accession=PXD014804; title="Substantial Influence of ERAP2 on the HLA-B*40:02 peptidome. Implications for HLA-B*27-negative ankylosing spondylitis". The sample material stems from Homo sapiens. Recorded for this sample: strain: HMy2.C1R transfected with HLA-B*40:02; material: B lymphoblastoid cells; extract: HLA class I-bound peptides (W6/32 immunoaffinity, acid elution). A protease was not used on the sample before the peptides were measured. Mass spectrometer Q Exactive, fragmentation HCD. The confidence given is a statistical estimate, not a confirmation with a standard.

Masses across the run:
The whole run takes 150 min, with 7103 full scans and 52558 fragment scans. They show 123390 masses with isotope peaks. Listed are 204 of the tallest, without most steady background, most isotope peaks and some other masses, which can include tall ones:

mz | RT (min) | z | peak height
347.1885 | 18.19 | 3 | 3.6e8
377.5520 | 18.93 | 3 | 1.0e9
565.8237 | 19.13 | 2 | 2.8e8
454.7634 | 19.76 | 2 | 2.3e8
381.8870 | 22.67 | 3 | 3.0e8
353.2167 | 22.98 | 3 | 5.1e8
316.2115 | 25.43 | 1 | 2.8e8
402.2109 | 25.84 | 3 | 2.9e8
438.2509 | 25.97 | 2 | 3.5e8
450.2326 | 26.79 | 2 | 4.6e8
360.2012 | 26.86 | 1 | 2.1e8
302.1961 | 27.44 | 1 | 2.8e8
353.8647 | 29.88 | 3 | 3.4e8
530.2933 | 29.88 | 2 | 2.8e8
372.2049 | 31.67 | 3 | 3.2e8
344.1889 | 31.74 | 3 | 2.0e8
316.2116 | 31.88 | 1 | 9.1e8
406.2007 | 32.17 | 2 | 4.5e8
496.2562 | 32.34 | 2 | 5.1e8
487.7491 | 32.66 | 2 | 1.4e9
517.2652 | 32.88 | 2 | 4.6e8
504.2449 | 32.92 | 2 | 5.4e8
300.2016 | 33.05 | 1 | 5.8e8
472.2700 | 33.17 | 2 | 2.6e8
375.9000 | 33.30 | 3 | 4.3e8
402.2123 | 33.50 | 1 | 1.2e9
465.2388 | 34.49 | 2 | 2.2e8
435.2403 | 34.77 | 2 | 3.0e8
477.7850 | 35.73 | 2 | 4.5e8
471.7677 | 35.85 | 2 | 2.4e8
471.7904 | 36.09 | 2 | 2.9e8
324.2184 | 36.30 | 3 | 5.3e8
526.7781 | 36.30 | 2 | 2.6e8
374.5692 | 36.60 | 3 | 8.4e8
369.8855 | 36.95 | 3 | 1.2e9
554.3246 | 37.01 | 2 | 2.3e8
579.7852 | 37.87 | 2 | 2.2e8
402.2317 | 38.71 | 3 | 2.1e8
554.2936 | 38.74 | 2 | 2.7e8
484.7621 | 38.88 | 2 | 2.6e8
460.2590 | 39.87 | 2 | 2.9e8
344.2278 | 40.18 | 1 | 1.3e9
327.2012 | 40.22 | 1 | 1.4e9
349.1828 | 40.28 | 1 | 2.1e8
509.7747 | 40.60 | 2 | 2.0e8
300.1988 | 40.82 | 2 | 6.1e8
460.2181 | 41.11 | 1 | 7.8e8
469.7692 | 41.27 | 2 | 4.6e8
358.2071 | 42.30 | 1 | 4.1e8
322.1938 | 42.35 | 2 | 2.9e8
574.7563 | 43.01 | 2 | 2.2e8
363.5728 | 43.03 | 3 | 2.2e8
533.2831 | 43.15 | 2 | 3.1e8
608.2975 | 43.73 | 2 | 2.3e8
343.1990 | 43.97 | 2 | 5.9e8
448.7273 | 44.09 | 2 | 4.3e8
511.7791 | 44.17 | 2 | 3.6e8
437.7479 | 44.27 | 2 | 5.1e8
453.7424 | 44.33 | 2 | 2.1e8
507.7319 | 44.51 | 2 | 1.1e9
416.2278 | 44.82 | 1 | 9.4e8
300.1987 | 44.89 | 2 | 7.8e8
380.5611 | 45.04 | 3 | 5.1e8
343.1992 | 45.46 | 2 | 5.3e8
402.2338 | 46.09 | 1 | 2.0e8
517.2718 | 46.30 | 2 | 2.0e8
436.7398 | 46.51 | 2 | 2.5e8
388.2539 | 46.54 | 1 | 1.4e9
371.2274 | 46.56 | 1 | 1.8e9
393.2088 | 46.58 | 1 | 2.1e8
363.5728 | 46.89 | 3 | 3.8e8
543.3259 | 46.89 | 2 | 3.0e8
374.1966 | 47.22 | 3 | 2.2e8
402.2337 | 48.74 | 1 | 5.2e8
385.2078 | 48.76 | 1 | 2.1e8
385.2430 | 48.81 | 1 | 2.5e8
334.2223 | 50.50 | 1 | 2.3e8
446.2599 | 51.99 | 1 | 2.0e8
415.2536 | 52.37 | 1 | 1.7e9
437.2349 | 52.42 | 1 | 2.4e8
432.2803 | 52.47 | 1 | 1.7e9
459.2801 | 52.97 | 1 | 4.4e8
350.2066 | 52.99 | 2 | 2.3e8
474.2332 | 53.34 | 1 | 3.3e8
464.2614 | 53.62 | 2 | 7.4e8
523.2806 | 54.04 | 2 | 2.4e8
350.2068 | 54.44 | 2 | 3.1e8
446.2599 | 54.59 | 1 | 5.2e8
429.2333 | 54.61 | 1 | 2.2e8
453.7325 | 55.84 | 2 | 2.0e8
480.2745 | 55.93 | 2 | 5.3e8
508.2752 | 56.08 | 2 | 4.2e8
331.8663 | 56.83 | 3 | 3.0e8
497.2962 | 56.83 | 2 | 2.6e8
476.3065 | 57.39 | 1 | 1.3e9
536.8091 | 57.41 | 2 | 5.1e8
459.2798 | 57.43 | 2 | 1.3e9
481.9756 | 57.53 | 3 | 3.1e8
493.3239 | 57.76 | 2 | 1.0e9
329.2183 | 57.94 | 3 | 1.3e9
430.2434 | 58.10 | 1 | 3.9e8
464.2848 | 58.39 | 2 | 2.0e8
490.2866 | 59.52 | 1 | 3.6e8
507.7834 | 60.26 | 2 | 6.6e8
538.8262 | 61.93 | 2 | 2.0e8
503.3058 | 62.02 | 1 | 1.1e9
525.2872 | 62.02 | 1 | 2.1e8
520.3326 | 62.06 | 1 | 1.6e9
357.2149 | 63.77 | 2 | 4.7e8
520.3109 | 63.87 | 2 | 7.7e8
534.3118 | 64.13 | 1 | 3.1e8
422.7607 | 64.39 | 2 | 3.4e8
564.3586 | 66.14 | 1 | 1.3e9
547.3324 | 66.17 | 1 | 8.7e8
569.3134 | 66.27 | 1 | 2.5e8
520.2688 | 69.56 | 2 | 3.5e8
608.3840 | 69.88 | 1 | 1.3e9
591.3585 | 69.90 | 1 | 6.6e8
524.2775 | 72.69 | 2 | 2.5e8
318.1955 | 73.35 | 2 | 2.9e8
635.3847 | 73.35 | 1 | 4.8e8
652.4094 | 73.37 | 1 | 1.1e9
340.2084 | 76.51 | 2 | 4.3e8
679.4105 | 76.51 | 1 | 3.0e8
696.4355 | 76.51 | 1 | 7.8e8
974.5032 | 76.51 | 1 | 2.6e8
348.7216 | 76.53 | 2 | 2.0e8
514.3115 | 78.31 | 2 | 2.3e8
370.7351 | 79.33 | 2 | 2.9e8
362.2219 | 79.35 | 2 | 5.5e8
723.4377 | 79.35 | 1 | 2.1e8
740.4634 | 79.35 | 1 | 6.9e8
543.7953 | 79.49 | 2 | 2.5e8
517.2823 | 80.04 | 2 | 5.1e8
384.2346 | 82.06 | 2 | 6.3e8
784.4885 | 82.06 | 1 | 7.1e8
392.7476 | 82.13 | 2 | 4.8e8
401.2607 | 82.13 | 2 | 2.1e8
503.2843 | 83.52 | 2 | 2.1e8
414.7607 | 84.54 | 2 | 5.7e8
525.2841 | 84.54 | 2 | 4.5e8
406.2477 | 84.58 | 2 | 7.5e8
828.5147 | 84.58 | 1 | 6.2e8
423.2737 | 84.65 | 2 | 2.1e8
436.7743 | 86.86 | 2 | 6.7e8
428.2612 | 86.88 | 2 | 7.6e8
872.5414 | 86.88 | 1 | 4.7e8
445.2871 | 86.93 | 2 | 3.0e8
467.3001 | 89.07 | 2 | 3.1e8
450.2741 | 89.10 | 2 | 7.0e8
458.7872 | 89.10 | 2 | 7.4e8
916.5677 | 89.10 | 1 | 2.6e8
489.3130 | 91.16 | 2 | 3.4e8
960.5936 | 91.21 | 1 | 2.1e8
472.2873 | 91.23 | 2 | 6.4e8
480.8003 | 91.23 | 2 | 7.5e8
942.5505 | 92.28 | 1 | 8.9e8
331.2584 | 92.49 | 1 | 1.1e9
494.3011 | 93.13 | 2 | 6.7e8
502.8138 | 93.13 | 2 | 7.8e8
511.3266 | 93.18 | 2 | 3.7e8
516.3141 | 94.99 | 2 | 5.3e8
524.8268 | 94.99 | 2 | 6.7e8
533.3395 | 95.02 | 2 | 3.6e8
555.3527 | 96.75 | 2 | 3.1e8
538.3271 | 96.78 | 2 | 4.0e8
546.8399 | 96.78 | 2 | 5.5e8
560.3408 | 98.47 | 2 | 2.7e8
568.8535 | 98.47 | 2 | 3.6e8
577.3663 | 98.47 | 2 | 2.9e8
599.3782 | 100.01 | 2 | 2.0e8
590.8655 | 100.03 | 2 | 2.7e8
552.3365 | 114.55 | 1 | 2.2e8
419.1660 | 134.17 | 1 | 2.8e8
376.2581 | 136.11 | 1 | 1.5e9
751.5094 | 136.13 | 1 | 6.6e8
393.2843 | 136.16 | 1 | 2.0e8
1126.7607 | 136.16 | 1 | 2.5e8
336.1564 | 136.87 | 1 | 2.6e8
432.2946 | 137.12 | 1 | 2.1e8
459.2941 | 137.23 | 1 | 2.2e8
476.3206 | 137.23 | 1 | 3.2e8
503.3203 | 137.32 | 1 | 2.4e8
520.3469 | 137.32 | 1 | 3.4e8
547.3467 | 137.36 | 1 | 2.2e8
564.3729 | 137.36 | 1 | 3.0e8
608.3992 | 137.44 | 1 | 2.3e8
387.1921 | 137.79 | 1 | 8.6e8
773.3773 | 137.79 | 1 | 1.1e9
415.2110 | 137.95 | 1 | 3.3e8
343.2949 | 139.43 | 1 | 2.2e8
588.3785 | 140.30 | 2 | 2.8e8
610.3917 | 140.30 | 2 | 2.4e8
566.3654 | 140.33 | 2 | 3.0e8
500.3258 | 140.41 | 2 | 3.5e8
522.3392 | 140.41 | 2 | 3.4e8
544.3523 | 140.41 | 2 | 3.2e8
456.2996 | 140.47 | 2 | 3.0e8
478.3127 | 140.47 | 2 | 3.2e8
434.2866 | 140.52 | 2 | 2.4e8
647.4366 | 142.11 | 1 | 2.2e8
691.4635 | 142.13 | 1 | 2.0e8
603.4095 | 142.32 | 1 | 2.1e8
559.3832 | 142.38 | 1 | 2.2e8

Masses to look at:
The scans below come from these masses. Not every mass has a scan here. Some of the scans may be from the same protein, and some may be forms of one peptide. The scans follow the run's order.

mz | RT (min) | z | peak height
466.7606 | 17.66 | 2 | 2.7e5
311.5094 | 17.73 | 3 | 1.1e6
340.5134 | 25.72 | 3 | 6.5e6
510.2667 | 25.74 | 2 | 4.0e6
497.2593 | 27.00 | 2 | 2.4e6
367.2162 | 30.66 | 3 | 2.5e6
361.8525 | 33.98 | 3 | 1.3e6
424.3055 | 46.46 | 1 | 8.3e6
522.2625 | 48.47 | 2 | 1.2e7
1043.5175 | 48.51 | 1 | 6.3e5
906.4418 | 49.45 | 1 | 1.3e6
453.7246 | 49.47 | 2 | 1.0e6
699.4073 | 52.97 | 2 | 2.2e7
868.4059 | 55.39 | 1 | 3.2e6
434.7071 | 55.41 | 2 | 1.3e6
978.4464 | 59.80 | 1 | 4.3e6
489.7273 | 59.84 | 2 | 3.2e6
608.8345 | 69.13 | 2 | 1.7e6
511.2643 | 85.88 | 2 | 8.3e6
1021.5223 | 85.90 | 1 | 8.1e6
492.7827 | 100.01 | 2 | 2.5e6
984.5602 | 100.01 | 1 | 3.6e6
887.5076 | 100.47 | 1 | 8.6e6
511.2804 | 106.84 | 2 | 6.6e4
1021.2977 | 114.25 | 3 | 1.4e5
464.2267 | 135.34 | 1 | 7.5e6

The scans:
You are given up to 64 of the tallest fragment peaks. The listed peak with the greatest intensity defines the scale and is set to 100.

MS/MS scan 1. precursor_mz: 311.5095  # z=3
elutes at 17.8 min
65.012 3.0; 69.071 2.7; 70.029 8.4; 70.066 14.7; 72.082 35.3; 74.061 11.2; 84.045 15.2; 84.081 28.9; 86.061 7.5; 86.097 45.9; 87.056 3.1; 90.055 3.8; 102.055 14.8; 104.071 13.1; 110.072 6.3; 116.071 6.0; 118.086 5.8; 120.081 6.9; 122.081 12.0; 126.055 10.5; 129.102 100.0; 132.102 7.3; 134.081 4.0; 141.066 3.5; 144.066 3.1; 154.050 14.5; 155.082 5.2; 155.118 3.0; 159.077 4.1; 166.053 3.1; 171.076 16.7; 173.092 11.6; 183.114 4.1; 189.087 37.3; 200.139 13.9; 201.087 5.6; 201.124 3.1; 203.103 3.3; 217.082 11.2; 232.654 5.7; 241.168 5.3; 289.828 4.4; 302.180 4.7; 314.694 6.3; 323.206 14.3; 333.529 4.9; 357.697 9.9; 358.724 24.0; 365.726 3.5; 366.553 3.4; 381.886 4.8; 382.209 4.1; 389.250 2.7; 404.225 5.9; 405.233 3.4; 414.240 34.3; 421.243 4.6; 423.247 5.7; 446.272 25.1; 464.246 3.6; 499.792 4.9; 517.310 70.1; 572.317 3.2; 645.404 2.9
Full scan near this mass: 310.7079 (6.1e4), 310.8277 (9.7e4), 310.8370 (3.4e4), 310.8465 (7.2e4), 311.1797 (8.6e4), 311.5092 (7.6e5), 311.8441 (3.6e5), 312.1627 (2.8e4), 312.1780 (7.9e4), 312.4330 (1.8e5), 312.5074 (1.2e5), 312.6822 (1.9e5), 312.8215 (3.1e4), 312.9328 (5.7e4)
Fragment ions:
- 74.061: Imm-T
- 84.045: Imm-E-H2O
- 84.081: Imm-K-NH3
- 86.097: Imm-L/I
- 102.055: Imm-E
- 132.102: y1
- 189.087: a2
- 217.082: b2
- 314.694: y6-NH3++
- 323.206: y6++
- 358.724: y7++
- 389.250: y3
- 414.240: y8-H2O++
- 423.247: y8++
- 446.272: y4
- 517.310: y5
- 645.404: y6
Proposed peptide: SEAKAGTRL
Confidence: 99%
Source protein: Bromodomain adjacent to zinc finger domain protein 1A (BAZ1A, Q9NRL2)

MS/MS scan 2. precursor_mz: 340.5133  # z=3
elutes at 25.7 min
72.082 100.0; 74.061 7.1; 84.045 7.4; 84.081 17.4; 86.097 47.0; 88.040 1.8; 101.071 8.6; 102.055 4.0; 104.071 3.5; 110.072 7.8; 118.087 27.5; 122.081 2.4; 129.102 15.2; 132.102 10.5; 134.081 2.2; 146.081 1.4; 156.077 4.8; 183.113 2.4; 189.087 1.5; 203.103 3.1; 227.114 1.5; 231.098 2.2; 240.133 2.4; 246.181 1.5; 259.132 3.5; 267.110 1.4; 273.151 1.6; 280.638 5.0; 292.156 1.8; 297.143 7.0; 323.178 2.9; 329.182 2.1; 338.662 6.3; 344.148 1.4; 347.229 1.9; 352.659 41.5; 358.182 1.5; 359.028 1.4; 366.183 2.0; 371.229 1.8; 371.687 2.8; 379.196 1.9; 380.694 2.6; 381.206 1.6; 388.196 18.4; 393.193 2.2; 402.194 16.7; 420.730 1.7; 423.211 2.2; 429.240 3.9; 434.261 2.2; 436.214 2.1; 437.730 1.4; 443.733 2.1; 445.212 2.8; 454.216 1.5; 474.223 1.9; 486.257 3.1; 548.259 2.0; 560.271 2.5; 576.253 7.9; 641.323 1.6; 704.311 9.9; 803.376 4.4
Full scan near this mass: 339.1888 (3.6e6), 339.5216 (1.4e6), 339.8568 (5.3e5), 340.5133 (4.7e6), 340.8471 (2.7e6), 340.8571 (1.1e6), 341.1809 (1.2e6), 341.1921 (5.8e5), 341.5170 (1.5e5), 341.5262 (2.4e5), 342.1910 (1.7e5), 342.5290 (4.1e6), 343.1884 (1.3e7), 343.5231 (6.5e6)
Fragment ions:
- 72.082: Imm-V
- 74.061: a1
- 84.045: Imm-E-H2O
- 101.071: Imm-Q
- 102.055: Imm-E
- 110.072: Imm-H
- 118.087: y1
- 203.103: a2
- 231.098: b2
- 267.110: internal-EH
- 344.148: b6-NH3++
- 352.659: b6++
- 402.194: b7++
- 474.223: internal-HAHQ
- 548.259: a5
- 576.253: b5
- 704.311: b6
- 803.376: b7
Proposed peptide: TEHAHQVVV
Confidence: 99%
Source protein: WD repeat-containing protein 1 (WDR1, O75083)

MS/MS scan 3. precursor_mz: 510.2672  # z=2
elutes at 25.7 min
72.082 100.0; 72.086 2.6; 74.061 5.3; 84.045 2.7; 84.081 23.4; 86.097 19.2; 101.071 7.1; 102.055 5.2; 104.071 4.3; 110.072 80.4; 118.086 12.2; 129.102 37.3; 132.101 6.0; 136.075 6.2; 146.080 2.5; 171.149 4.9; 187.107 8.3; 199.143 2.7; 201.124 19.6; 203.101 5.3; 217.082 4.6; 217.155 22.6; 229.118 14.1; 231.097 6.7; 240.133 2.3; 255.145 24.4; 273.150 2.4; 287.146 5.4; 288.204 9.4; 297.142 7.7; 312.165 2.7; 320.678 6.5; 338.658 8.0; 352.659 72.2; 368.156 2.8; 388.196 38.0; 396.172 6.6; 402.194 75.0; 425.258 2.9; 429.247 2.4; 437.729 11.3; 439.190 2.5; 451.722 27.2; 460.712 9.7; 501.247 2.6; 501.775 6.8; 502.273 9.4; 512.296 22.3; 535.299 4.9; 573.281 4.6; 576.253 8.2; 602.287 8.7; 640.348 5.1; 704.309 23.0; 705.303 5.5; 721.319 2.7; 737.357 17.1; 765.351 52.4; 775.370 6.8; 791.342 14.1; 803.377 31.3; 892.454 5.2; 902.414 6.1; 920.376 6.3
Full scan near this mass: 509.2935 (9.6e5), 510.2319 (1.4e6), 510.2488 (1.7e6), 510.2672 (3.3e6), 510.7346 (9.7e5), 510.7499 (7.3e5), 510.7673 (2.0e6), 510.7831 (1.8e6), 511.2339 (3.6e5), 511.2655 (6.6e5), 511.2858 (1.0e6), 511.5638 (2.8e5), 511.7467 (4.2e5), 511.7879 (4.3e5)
The same neutral mass as scan 2, at another charge and at about the same time. Recurring here: scan 2's b2, b5, b6, b6++, b7, b7++ and y1.
Fragment ions:
- 72.082: Imm-V
- 74.061: a1
- 84.045: Imm-E-H2O
- 101.071: Imm-Q
- 102.055: Imm-E
- 110.072: Imm-H
- 118.086: y1
- 199.143: y2-H2O
- 203.101: a2
- 217.155: y2
- 231.097: b2
- 352.659: b6++
- 368.156: b3
- 402.194: b7++
- 439.190: b4
- 451.722: b8++
- 576.253: b5
- 704.309: b6
- 803.377: b7
Proposed peptide: TEHAHQVVV
Confidence: 99%
Source protein: WD repeat-containing protein 1 (WDR1, O75083)

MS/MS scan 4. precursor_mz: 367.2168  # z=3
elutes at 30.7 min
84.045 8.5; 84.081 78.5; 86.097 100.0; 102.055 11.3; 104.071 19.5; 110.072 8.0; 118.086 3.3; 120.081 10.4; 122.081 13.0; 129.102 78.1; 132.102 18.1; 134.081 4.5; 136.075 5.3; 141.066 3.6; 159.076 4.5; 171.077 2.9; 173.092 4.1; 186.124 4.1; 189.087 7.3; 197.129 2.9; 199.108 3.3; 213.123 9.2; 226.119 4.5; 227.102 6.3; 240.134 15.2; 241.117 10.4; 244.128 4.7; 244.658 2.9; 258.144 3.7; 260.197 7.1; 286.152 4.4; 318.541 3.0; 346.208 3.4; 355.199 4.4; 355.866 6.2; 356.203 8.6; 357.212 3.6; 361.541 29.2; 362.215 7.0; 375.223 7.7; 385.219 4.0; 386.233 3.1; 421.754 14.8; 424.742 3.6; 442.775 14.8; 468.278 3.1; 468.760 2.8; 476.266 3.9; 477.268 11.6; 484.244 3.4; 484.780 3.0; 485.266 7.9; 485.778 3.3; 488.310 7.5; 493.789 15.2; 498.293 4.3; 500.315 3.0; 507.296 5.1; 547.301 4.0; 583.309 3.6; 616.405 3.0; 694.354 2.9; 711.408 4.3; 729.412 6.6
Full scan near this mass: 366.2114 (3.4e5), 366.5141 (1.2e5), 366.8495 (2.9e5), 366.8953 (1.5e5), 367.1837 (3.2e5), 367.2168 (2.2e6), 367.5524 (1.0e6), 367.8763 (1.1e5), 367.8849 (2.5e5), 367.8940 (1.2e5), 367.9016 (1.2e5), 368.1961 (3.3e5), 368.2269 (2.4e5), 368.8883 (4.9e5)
Fragment ions:
- 84.045: Imm-E-H2O
- 84.081: Imm-K-NH3
- 86.097: Imm-L/I
- 102.055: Imm-E
- 132.102: y1
- 240.134: b2-H2O
- 241.117: b2-NH3
- 244.658: y4++
- 258.144: b2
- 260.197: y2
- 355.199: b3
- 357.212: y3-H2O
- 361.541: parent-NH3+++
- 375.223: y3
- 421.754: y7++
- 476.266: b8-NH3++
- 477.268: y8-H2O++
- 484.244: b4
- 484.780: b8++
- 488.310: y4
- 583.309: internal-PEKLD
- 616.405: y5
- 711.408: internal-PEKLDK
Proposed peptide: KEPEKLDKL
Confidence: 99%
Source protein: Splicing factor 3B subunit 2 (SF3B2, Q13435)

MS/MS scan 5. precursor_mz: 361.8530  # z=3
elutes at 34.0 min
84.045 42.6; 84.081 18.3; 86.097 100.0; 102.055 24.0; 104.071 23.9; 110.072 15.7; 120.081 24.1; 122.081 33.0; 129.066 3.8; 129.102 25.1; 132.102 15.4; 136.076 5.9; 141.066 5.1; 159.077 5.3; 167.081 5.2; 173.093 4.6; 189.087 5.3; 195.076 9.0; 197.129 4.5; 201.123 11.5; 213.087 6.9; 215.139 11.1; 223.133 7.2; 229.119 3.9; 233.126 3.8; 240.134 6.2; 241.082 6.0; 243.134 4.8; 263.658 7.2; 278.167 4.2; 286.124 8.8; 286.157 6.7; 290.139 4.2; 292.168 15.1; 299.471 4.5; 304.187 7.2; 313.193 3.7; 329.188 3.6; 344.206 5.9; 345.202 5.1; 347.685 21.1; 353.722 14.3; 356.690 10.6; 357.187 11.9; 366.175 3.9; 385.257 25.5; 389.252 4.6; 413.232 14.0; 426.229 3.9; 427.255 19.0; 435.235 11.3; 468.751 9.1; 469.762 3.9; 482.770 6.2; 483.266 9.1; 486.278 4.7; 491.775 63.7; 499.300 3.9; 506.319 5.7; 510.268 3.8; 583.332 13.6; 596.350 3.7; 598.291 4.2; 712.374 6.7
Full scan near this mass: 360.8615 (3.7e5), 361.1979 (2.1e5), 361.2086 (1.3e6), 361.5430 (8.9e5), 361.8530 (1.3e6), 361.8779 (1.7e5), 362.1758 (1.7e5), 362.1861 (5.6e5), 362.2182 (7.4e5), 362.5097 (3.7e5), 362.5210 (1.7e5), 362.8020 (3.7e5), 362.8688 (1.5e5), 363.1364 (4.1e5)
Fragment ions:
- 84.045: Imm-E-H2O
- 86.097: Imm-L/I
- 102.055: a1
- 110.072: Imm-H
- 132.102: y1
- 215.139: y2-H2O
- 241.082: b2-H2O
- 263.658: y4++
- 292.168: y5++
- 347.685: y6-H2O++
- 356.690: y6++
- 389.252: y3
- 413.232: y7++
- 468.751: y8-H2O++
- 583.332: y5
- 712.374: y6
Proposed peptide: EELEGHRTL
Confidence: 99%
Source protein: Electroneutral sodium bicarbonate exchanger 1 (SLC4A8, Q2Y0W8)

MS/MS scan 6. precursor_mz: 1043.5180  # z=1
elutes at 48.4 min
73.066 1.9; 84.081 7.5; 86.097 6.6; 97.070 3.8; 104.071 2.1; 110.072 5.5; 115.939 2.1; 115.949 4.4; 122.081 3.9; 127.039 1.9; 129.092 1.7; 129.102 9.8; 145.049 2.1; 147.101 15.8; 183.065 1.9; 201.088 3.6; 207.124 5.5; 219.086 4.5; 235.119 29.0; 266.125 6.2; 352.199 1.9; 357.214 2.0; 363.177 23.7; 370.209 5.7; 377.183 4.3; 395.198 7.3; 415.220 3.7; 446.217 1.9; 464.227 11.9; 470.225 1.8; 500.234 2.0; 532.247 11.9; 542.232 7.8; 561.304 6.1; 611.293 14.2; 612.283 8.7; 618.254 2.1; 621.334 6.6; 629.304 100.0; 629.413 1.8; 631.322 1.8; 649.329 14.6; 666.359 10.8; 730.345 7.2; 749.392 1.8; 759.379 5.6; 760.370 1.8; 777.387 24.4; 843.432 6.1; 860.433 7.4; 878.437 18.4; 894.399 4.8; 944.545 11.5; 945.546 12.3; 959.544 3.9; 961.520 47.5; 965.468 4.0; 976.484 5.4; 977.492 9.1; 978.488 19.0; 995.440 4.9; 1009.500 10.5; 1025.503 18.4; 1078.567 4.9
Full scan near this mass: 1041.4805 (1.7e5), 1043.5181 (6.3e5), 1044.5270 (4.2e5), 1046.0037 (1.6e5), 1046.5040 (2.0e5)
Fragment ions:
- 86.097: Imm-L/I
- 110.072: Imm-H
- 201.088: b2
- 207.124: internal-PH-CO
- 235.119: internal-PH
- 266.125: internal-HQ
- 363.177: internal-PHQ
- 377.183: y3-H2O
- 395.198: y3
- 415.220: b4
- 464.227: internal-TPHQ
- 532.247: y4
- 611.293: y5-H2O
- 612.283: y5-NH3
- 621.334: a6
- 629.304: y5
- 631.322: b6-H2O
- 649.329: b6
- 730.345: y6
- 749.392: a7
- 759.379: b7-H2O
- 760.370: b7-NH3
- 777.387: b7
- 843.432: y7
- 860.433: b8-H2O
- 878.437: b8
- 1025.503: parent-H2O
Proposed peptide: AELTPHQTF
Confidence: 99%
Source protein: Dolichyl-diphosphooligosaccharide--protein glycosyltransferase subunit 2 (RPN2, P04844)

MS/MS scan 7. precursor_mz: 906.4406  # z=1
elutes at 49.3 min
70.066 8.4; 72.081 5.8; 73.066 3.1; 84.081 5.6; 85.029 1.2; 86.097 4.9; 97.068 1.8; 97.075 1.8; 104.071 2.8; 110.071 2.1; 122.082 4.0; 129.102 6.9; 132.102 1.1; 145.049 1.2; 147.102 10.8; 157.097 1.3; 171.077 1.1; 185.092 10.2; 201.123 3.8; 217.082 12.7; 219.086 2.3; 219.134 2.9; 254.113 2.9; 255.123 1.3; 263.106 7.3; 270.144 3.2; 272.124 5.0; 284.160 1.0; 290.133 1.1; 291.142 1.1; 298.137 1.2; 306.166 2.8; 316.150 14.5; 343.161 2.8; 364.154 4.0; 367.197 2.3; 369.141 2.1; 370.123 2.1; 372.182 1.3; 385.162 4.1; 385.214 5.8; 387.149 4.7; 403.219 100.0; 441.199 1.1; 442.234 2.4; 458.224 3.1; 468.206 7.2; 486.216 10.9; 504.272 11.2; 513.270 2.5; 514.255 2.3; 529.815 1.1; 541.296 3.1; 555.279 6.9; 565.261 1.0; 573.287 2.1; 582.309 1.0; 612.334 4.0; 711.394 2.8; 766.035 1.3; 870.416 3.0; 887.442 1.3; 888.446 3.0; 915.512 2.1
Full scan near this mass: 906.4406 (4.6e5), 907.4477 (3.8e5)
Fragment ions:
- 70.066: Imm-P
- 72.081: Imm-V
- 86.097: Imm-L/I
- 132.102: y1
- 157.097: internal-PS-CO
- 185.092: internal-PS
- 201.123: y2-H2O
- 217.082: b2
- 219.134: y2
- 254.113: internal-PSS-H2O
- 272.124: internal-PSS
- 306.166: y3
- 316.150: b3
- 403.219: y4
- 486.216: b5-H2O
- 573.287: y6-H2O
Proposed peptide: SEVSTPSSL
Confidence: 99%
Source protein: Run domain Beclin-1-interacting and cysteine-rich domain-containing protein (RUBCN, Q92622)

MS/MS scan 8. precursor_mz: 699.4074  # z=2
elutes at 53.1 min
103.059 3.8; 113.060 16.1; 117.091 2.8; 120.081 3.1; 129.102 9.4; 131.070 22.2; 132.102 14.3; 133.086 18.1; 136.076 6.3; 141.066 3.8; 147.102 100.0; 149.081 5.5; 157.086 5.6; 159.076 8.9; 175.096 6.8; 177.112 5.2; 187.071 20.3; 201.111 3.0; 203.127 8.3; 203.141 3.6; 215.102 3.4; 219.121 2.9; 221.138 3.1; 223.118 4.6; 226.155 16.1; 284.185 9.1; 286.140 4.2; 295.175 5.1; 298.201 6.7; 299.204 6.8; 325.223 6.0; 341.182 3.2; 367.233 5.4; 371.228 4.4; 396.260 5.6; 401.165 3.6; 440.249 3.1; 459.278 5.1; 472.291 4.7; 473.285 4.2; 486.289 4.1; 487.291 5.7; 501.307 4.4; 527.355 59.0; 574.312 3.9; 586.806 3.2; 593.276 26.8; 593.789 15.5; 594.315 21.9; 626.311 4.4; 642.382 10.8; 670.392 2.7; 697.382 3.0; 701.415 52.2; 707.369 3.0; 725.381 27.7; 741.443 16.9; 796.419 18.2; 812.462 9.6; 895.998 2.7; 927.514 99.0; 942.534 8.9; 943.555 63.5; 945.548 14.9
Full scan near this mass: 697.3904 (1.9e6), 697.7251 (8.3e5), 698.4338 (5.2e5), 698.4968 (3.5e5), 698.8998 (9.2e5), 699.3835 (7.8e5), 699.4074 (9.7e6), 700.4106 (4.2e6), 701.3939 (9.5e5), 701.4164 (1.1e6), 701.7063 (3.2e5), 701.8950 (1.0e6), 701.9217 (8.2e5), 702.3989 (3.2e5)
Fragment ions: none
Proposed peptide: unidentified

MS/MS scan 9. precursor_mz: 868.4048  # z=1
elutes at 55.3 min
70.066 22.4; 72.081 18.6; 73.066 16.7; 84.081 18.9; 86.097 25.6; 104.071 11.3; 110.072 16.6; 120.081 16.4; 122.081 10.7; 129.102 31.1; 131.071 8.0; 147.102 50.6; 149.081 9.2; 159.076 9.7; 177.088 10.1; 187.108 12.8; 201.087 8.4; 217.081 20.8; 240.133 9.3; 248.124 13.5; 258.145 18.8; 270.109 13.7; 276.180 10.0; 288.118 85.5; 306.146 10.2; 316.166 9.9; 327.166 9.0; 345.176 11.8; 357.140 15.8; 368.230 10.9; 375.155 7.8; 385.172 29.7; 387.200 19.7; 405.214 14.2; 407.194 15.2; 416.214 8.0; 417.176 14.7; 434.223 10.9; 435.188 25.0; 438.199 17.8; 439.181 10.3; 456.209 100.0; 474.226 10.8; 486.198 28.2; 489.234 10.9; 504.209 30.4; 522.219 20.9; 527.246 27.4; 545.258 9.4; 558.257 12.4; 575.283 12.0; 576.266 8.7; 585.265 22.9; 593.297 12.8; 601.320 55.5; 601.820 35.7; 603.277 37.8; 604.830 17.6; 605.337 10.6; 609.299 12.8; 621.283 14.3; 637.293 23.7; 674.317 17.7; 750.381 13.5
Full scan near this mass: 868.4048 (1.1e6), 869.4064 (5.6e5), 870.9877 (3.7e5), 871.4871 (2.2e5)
Fragment ions:
- 72.081: Imm-V
- 120.081: Imm-F
- 159.076: y2-H2O
- 177.088: y2
- 217.081: b2
- 240.133: internal-SVA-H2O
- 248.124: y3
- 258.145: internal-SVA
- 288.118: b3
- 306.146: internal-AFS
- 345.176: internal-SVAS
- 405.214: internal-AFSV
- 407.194: a4
- 416.214: y5-H2O
- 417.176: b4-H2O
- 434.223: y5
- 435.188: b4
- 504.209: b5-H2O
- 522.219: b5
- 603.277: b6-H2O
- 621.283: b6
- 674.317: b7-H2O
Proposed peptide: SEAFSVASA
Confidence: 99%
Source protein: Dolichyl-diphosphooligosaccharide--protein glycosyltransferase subunit 2 (RPN2, P04844)

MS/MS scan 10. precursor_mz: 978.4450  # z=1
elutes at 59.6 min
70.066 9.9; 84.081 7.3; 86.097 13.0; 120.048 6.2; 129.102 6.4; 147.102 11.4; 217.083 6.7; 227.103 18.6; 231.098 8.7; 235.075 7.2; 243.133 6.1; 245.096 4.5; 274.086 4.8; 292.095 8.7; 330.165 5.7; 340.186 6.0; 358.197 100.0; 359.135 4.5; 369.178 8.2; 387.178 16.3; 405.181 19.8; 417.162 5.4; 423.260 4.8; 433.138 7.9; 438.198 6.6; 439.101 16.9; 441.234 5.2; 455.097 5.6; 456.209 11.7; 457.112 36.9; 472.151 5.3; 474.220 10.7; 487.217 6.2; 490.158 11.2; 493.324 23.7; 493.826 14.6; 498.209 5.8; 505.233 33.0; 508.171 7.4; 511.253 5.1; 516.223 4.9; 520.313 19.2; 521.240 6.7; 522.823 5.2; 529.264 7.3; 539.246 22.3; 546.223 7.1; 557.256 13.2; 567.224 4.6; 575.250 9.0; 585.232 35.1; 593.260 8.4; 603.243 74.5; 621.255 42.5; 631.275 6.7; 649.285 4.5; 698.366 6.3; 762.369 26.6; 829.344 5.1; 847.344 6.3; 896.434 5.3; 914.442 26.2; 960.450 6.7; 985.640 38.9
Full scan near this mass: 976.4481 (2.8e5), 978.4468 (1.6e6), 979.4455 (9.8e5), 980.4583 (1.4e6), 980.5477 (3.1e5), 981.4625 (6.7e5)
Fragment ions:
- 70.066: Imm-P
- 86.097: Imm-L/I
- 217.083: b2
- 227.103: internal-PE
- 235.075: internal-SM[Oxidation]
- 243.133: y2-H2O
- 245.096: internal-M[Oxidation]P
- 274.086: internal-GSM[Oxidation]-H2O
- 292.095: internal-GSM[Oxidation]
- 330.165: b3
- 340.186: y3-H2O
- 358.197: y3
- 369.178: b4-H2O
- 405.181: internal-LGSM[Oxidation]
- 441.234: y4-CH4SO
- 456.209: b5-H2O
- 474.220: b5
- 487.217: y4-H2O
- 505.233: y4
- 557.256: b6-CH4SO
- 593.260: a6
- 603.243: b6-H2O
- 621.255: b6
- 631.275: y6-H2O
- 649.285: y6
- 762.369: y7
- 829.344: b8-H2O
- 847.344: b8
- 914.442: parent-CH4SO
Proposed peptide: SELGSM[Oxidation]PEL
Confidence: 99%
Source protein: Leucine--tRNA ligase, cytoplasmic (LARS1, Q9P2J5)

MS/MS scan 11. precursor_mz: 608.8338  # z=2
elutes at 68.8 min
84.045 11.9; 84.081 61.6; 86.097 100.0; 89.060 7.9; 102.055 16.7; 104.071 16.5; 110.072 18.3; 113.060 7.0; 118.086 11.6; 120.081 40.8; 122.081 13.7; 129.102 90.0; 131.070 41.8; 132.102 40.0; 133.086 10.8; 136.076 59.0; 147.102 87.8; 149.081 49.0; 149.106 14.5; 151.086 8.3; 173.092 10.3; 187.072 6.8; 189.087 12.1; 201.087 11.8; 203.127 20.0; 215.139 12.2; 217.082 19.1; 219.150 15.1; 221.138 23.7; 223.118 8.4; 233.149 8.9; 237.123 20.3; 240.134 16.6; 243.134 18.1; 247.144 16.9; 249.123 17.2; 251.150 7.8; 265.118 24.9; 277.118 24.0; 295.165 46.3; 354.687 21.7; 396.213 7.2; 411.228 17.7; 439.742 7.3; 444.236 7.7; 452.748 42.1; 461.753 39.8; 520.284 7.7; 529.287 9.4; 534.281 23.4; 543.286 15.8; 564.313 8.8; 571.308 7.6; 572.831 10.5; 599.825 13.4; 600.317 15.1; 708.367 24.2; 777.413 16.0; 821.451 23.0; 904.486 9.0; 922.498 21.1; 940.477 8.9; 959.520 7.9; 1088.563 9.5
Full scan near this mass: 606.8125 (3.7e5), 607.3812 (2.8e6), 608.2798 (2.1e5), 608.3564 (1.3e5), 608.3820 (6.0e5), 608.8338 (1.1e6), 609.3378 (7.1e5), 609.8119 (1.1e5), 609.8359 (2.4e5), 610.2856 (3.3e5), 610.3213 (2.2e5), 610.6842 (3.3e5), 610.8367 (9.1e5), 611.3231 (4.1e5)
Fragment ions:
- 84.045: Imm-E-H2O
- 84.081: Imm-K-NH3
- 86.097: Imm-L/I
- 102.055: Imm-E
- 110.072: Imm-H
- 132.102: y1
- 136.076: Imm-Y
- 173.092: internal-EA-CO
- 201.087: internal-EA
- 215.139: internal-LT
- 237.123: internal-TY-CO
- 240.134: b2-H2O
- 243.134: internal-EL
- 251.150: internal-LH
- 265.118: internal-TY
- 295.165: y2
- 354.687: b6++
- 396.213: y3
- 411.228: b7++
- 452.748: b8-H2O++
- 461.753: b8++
- 534.281: b9-H2O++
- 543.286: b9++
- 571.308: b5
- 599.825: parent-H2O++
- 600.317: parent-NH3++
- 708.367: b6
- 821.451: b7
- 904.486: b8-H2O
- 922.498: b8
- 959.520: y8
- 1088.563: y9
Proposed peptide: KEAELHLTYL
Confidence: 99%
Source protein: RING finger protein 214 (RNF214, Q8ND24)

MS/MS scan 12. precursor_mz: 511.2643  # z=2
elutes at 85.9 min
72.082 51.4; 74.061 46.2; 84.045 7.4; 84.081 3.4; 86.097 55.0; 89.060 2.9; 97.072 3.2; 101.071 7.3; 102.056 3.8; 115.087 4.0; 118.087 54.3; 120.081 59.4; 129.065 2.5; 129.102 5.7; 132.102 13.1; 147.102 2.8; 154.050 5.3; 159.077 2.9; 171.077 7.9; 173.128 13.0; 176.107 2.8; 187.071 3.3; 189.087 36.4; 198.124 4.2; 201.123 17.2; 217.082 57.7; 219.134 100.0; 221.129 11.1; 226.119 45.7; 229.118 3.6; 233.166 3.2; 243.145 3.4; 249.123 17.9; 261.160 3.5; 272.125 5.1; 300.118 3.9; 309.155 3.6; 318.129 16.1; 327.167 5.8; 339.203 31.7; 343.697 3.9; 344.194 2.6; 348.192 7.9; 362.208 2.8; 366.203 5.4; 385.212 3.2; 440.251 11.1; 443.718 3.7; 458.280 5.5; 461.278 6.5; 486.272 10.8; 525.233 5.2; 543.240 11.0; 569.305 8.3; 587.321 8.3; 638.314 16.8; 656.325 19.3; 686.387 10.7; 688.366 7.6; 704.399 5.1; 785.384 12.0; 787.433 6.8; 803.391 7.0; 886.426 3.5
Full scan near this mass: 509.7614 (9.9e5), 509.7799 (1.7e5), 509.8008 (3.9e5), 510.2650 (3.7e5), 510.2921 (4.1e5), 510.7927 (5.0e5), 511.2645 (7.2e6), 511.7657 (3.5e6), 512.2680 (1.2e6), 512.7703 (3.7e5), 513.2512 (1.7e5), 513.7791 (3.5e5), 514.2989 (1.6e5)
Fragment ions:
- 72.082: Imm-V
- 74.061: Imm-T
- 84.045: Imm-E-H2O
- 86.097: Imm-L/I
- 101.071: Imm-Q
- 102.056: Imm-E
- 118.087: y1
- 120.081: Imm-F
- 189.087: a2
- 198.124: internal-PQ-CO
- 201.123: y2-H2O
- 217.082: b2
- 219.134: y2
- 221.129: internal-FT-CO
- 226.119: internal-PQ
- 233.166: internal-LF-CO
- 249.123: internal-FT
- 261.160: internal-LF
- 300.118: b3-H2O
- 309.155: internal-TPQ-H2O
- 318.129: b3
- 327.167: internal-TPQ
- 339.203: internal-PQL
- 344.194: internal-LFT-H2O
- 348.192: y3-H2O
- 362.208: internal-LFT
- 366.203: y3
- 440.251: internal-TPQL
- 461.278: y4-H2O
- 486.272: internal-PQLF
- 525.233: b5-H2O
- 543.240: b5
- 587.321: internal-PQLFT
- 638.314: b6-H2O
- 656.325: b6
- 686.387: y6-H2O
- 704.399: y6
- 785.384: b7-H2O
- 787.433: y7-H2O
- 803.391: b7
- 886.426: b8-H2O
Proposed peptide: SETPQLFTV
Confidence: 99%
Source protein: Splicing factor 3B subunit 2 (SF3B2, Q13435)

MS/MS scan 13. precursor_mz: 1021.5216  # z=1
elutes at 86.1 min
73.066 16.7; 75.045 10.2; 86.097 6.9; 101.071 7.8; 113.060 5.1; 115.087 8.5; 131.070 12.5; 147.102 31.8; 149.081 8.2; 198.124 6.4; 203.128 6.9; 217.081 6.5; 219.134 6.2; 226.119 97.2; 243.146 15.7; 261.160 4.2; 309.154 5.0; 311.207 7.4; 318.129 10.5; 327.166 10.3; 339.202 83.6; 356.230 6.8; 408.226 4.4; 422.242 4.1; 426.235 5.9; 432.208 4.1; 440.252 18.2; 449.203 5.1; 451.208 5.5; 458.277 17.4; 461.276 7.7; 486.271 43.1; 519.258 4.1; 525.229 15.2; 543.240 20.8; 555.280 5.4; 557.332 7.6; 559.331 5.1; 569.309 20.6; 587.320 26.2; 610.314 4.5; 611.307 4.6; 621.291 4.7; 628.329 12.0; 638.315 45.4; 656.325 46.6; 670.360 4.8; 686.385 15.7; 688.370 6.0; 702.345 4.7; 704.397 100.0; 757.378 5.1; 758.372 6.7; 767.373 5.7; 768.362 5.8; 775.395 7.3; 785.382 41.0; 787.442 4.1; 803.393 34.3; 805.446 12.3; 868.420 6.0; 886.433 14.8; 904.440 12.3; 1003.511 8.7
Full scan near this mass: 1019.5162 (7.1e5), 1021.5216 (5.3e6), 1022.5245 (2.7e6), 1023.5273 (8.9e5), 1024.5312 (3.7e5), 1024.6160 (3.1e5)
The same neutral mass as scan 12, at another charge and at about the same time. The peaks in common include scan 12's b2, b3, b5, b6, b7, y2 and y6.
Fragment ions:
- 86.097: Imm-L/I
- 101.071: Imm-Q
- 198.124: internal-PQ-CO
- 217.081: b2
- 219.134: y2
- 226.119: internal-PQ
- 261.160: internal-LF
- 309.154: internal-TPQ-H2O
- 318.129: b3
- 327.166: internal-TPQ
- 339.202: internal-PQL
- 440.252: internal-TPQL
- 461.276: y4-H2O
- 486.271: internal-PQLF
- 525.229: b5-H2O
- 543.240: b5
- 587.320: internal-PQLFT
- 628.329: a6
- 638.315: b6-H2O
- 656.325: b6
- 686.385: y6-H2O
- 704.397: y6
- 775.395: a7
- 785.382: b7-H2O
- 787.442: y7-H2O
- 803.393: b7
- 805.446: y7
- 886.433: b8-H2O
- 904.440: b8
- 1003.511: parent-H2O
Proposed peptide: SETPQLFTV
Confidence: 99%
Source protein: Splicing factor 3B subunit 2 (SF3B2, Q13435)

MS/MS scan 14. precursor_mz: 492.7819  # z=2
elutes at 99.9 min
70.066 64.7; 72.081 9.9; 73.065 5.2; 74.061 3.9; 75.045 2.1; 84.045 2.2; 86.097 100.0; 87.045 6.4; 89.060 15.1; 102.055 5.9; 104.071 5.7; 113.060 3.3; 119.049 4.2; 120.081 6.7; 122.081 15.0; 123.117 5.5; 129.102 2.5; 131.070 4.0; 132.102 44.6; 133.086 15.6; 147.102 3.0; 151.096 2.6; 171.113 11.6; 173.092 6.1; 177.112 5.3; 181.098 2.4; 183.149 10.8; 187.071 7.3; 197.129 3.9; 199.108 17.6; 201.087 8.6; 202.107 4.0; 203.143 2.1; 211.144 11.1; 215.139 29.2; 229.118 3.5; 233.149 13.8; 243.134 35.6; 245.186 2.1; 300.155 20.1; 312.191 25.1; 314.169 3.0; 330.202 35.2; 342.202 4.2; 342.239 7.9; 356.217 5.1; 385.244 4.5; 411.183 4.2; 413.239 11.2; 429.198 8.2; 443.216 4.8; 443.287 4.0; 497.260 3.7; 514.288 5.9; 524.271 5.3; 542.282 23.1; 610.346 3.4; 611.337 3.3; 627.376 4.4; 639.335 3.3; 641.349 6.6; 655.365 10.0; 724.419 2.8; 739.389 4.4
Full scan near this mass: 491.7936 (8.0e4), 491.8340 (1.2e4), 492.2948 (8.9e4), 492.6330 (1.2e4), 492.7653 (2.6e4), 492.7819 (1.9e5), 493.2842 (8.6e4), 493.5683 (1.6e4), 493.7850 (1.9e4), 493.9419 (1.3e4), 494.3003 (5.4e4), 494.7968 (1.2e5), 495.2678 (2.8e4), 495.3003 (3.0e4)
Fragment ions:
- 70.066: Imm-P
- 74.061: Imm-T
- 84.045: Imm-E-H2O
- 86.097: Imm-L/I
- 102.055: Imm-E
- 132.102: y1
- 171.113: internal-LG
- 181.098: internal-PT-H2O
- 183.149: internal-IP-CO
- 187.071: internal-GE
- 199.108: internal-PT
- 211.144: internal-IP
- 215.139: a2
- 233.149: y2
- 243.134: b2
- 300.155: internal-ELG
- 312.191: y3-H2O
- 330.202: y3
- 356.217: b3
- 385.244: a4
- 413.239: b4
- 429.198: internal-ELGE
- 443.287: y4
- 514.288: a5
- 524.271: b5-H2O
- 542.282: b5
- 611.337: y6-H2O
- 655.365: b6
- 724.419: y7-H2O
Proposed peptide: LELGEIPTL
Confidence: 90%
Source protein: S-phase kinase-associated protein 2 (SKP2, Q13309)

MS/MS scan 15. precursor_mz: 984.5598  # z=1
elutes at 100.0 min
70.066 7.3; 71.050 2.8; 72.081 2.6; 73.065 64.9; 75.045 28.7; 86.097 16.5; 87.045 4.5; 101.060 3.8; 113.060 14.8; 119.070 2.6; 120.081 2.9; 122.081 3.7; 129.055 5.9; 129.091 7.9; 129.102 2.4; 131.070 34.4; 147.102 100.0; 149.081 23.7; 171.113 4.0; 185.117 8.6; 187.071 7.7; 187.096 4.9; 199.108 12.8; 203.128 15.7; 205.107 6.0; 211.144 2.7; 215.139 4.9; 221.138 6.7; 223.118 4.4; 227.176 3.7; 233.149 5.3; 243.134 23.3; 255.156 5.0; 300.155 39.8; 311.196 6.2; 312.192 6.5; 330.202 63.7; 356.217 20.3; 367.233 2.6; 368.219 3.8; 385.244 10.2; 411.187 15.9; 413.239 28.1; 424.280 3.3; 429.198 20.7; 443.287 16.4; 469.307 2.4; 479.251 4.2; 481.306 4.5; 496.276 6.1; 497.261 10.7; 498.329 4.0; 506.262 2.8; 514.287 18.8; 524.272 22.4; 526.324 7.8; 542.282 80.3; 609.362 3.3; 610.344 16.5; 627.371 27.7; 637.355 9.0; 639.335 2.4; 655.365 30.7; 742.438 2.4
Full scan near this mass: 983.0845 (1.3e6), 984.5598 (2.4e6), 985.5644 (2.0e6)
The same neutral mass as scan 14, at another charge and at about the same time. Shared peaks include scan 14's b2, b3, b4, b5, b6, y2, y3 and y4.
Fragment ions:
- 70.066: Imm-P
- 86.097: Imm-L/I
- 215.139: a2
- 233.149: y2
- 243.134: b2
- 300.155: internal-ELG
- 312.192: y3-H2O
- 330.202: y3
- 356.217: b3
- 385.244: a4
- 413.239: b4
- 429.198: internal-ELGE
- 443.287: y4
- 514.287: a5
- 524.272: b5-H2O
- 542.282: b5
- 627.371: a6
- 637.355: b6-H2O
- 655.365: b6
- 742.438: y7
Proposed peptide: LELGEIPTL
Confidence: 99%
Source protein: S-phase kinase-associated protein 2 (SKP2, Q13309)

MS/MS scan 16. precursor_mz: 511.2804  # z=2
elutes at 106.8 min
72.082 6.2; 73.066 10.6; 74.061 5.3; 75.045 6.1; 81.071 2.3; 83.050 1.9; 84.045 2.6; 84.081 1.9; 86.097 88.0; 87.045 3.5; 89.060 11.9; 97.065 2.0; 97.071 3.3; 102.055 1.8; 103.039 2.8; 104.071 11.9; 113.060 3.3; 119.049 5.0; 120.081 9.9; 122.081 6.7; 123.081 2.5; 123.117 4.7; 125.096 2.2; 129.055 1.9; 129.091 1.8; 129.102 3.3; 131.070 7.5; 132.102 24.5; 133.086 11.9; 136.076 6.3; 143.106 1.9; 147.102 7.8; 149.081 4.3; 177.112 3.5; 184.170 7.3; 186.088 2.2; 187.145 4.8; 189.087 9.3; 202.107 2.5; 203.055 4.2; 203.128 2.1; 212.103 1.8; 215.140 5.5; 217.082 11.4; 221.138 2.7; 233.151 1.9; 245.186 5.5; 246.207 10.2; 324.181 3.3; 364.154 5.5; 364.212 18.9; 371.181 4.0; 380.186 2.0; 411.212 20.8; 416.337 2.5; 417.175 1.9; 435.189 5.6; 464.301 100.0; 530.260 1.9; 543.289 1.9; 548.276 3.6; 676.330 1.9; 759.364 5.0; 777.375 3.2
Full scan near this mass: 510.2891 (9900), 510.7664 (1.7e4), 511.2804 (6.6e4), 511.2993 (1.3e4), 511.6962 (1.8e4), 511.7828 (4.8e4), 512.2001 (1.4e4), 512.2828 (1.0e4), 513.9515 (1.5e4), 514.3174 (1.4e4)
Fragment ions:
- 74.061: Imm-T
- 84.045: Imm-E-H2O
- 86.097: Imm-L/I
- 102.055: Imm-E
- 120.081: Imm-F
- 132.102: y1
- 189.087: a2
- 217.082: b2
- 245.186: y2
- 364.154: b3
- 417.175: b4-H2O
- 435.189: b4
- 530.260: b5-H2O
- 548.276: b5
- 676.330: b6
- 759.364: b7-H2O
- 777.375: b7
Proposed peptide: SEFALQTLL
Confidence: 99%
Source protein: S-phase kinase-associated protein 2 (SKP2, Q13309)

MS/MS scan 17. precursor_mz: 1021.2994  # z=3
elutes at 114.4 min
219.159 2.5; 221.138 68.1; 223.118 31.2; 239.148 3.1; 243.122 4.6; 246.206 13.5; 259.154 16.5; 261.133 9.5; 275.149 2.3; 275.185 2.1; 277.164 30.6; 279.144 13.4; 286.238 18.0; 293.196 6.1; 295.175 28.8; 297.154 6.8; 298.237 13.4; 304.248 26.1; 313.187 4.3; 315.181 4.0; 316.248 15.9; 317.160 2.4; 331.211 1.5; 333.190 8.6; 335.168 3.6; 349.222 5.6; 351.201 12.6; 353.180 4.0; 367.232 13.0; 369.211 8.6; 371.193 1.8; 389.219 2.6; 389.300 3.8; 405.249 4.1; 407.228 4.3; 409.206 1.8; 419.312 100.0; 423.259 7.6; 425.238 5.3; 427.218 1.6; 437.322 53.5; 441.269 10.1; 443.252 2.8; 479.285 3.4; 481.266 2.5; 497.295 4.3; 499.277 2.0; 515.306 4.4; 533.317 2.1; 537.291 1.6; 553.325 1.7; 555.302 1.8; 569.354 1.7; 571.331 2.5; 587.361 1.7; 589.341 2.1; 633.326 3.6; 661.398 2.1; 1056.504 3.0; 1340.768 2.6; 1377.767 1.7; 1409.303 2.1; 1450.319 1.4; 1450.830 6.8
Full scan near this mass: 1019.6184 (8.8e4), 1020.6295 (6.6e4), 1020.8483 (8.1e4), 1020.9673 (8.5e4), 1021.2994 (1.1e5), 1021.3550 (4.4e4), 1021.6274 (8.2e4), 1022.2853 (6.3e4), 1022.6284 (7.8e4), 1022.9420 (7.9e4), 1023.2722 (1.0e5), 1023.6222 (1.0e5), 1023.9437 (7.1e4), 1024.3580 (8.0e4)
Fragment ions: none
Proposed peptide: no peptide assigned

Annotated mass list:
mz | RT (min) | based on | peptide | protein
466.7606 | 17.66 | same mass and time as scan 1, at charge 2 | SEAKAGTRL | BAZ1A
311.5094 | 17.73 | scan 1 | SEAKAGTRL | BAZ1A
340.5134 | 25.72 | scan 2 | TEHAHQVVV | WDR1
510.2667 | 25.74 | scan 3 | TEHAHQVVV | WDR1
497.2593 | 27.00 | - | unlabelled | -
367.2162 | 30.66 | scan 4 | KEPEKLDKL | SF3B2
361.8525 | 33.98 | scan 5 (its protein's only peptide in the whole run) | EELEGHRTL | SLC4A8 (rests on one peptide)
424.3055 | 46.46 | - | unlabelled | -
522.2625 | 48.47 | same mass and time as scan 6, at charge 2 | AELTPHQTF | RPN2
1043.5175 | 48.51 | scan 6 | AELTPHQTF | RPN2
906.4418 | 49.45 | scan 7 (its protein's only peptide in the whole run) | SEVSTPSSL | RUBCN (rests on one peptide)
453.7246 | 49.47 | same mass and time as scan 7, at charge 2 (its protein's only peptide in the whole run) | SEVSTPSSL | RUBCN (rests on one peptide)
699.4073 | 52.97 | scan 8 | unlabelled | -
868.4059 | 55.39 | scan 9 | SEAFSVASA | RPN2
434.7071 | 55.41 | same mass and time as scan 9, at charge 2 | SEAFSVASA | RPN2
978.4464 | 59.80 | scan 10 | SELGSM[Oxidation]PEL | LARS1
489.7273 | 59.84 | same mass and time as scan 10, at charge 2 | SELGSM[Oxidation]PEL | LARS1
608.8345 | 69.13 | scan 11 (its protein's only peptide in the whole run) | KEAELHLTYL | RNF214 (rests on one peptide)
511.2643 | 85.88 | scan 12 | SETPQLFTV | SF3B2
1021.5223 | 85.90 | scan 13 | SETPQLFTV | SF3B2
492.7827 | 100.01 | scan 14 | LELGEIPTL | SKP2
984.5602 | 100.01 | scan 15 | LELGEIPTL | SKP2
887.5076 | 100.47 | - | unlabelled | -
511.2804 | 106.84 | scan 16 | SEFALQTLL | SKP2
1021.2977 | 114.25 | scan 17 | unlabelled | -
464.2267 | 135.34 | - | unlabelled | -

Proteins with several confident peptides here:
- Scans 4, 12 and 13: 2 peptides of Splicing factor 3B subunit 2 (SF3B2, Q13435). These scans cover residues 405-413 and 778-786 of its 895 residues.
- Scans 6 and 9: 2 peptides of Dolichyl-diphosphooligosaccharide--protein glycosyltransferase subunit 2 (RPN2, P04844). These scans cover residues 250-258 and 427-435 of its 631 residues.
- Scans 14, 15 and 16: 2 peptides of S-phase kinase-associated protein 2 (SKP2, Q13309). These scans cover residues 244-252 and 354-362 of its 424 residues.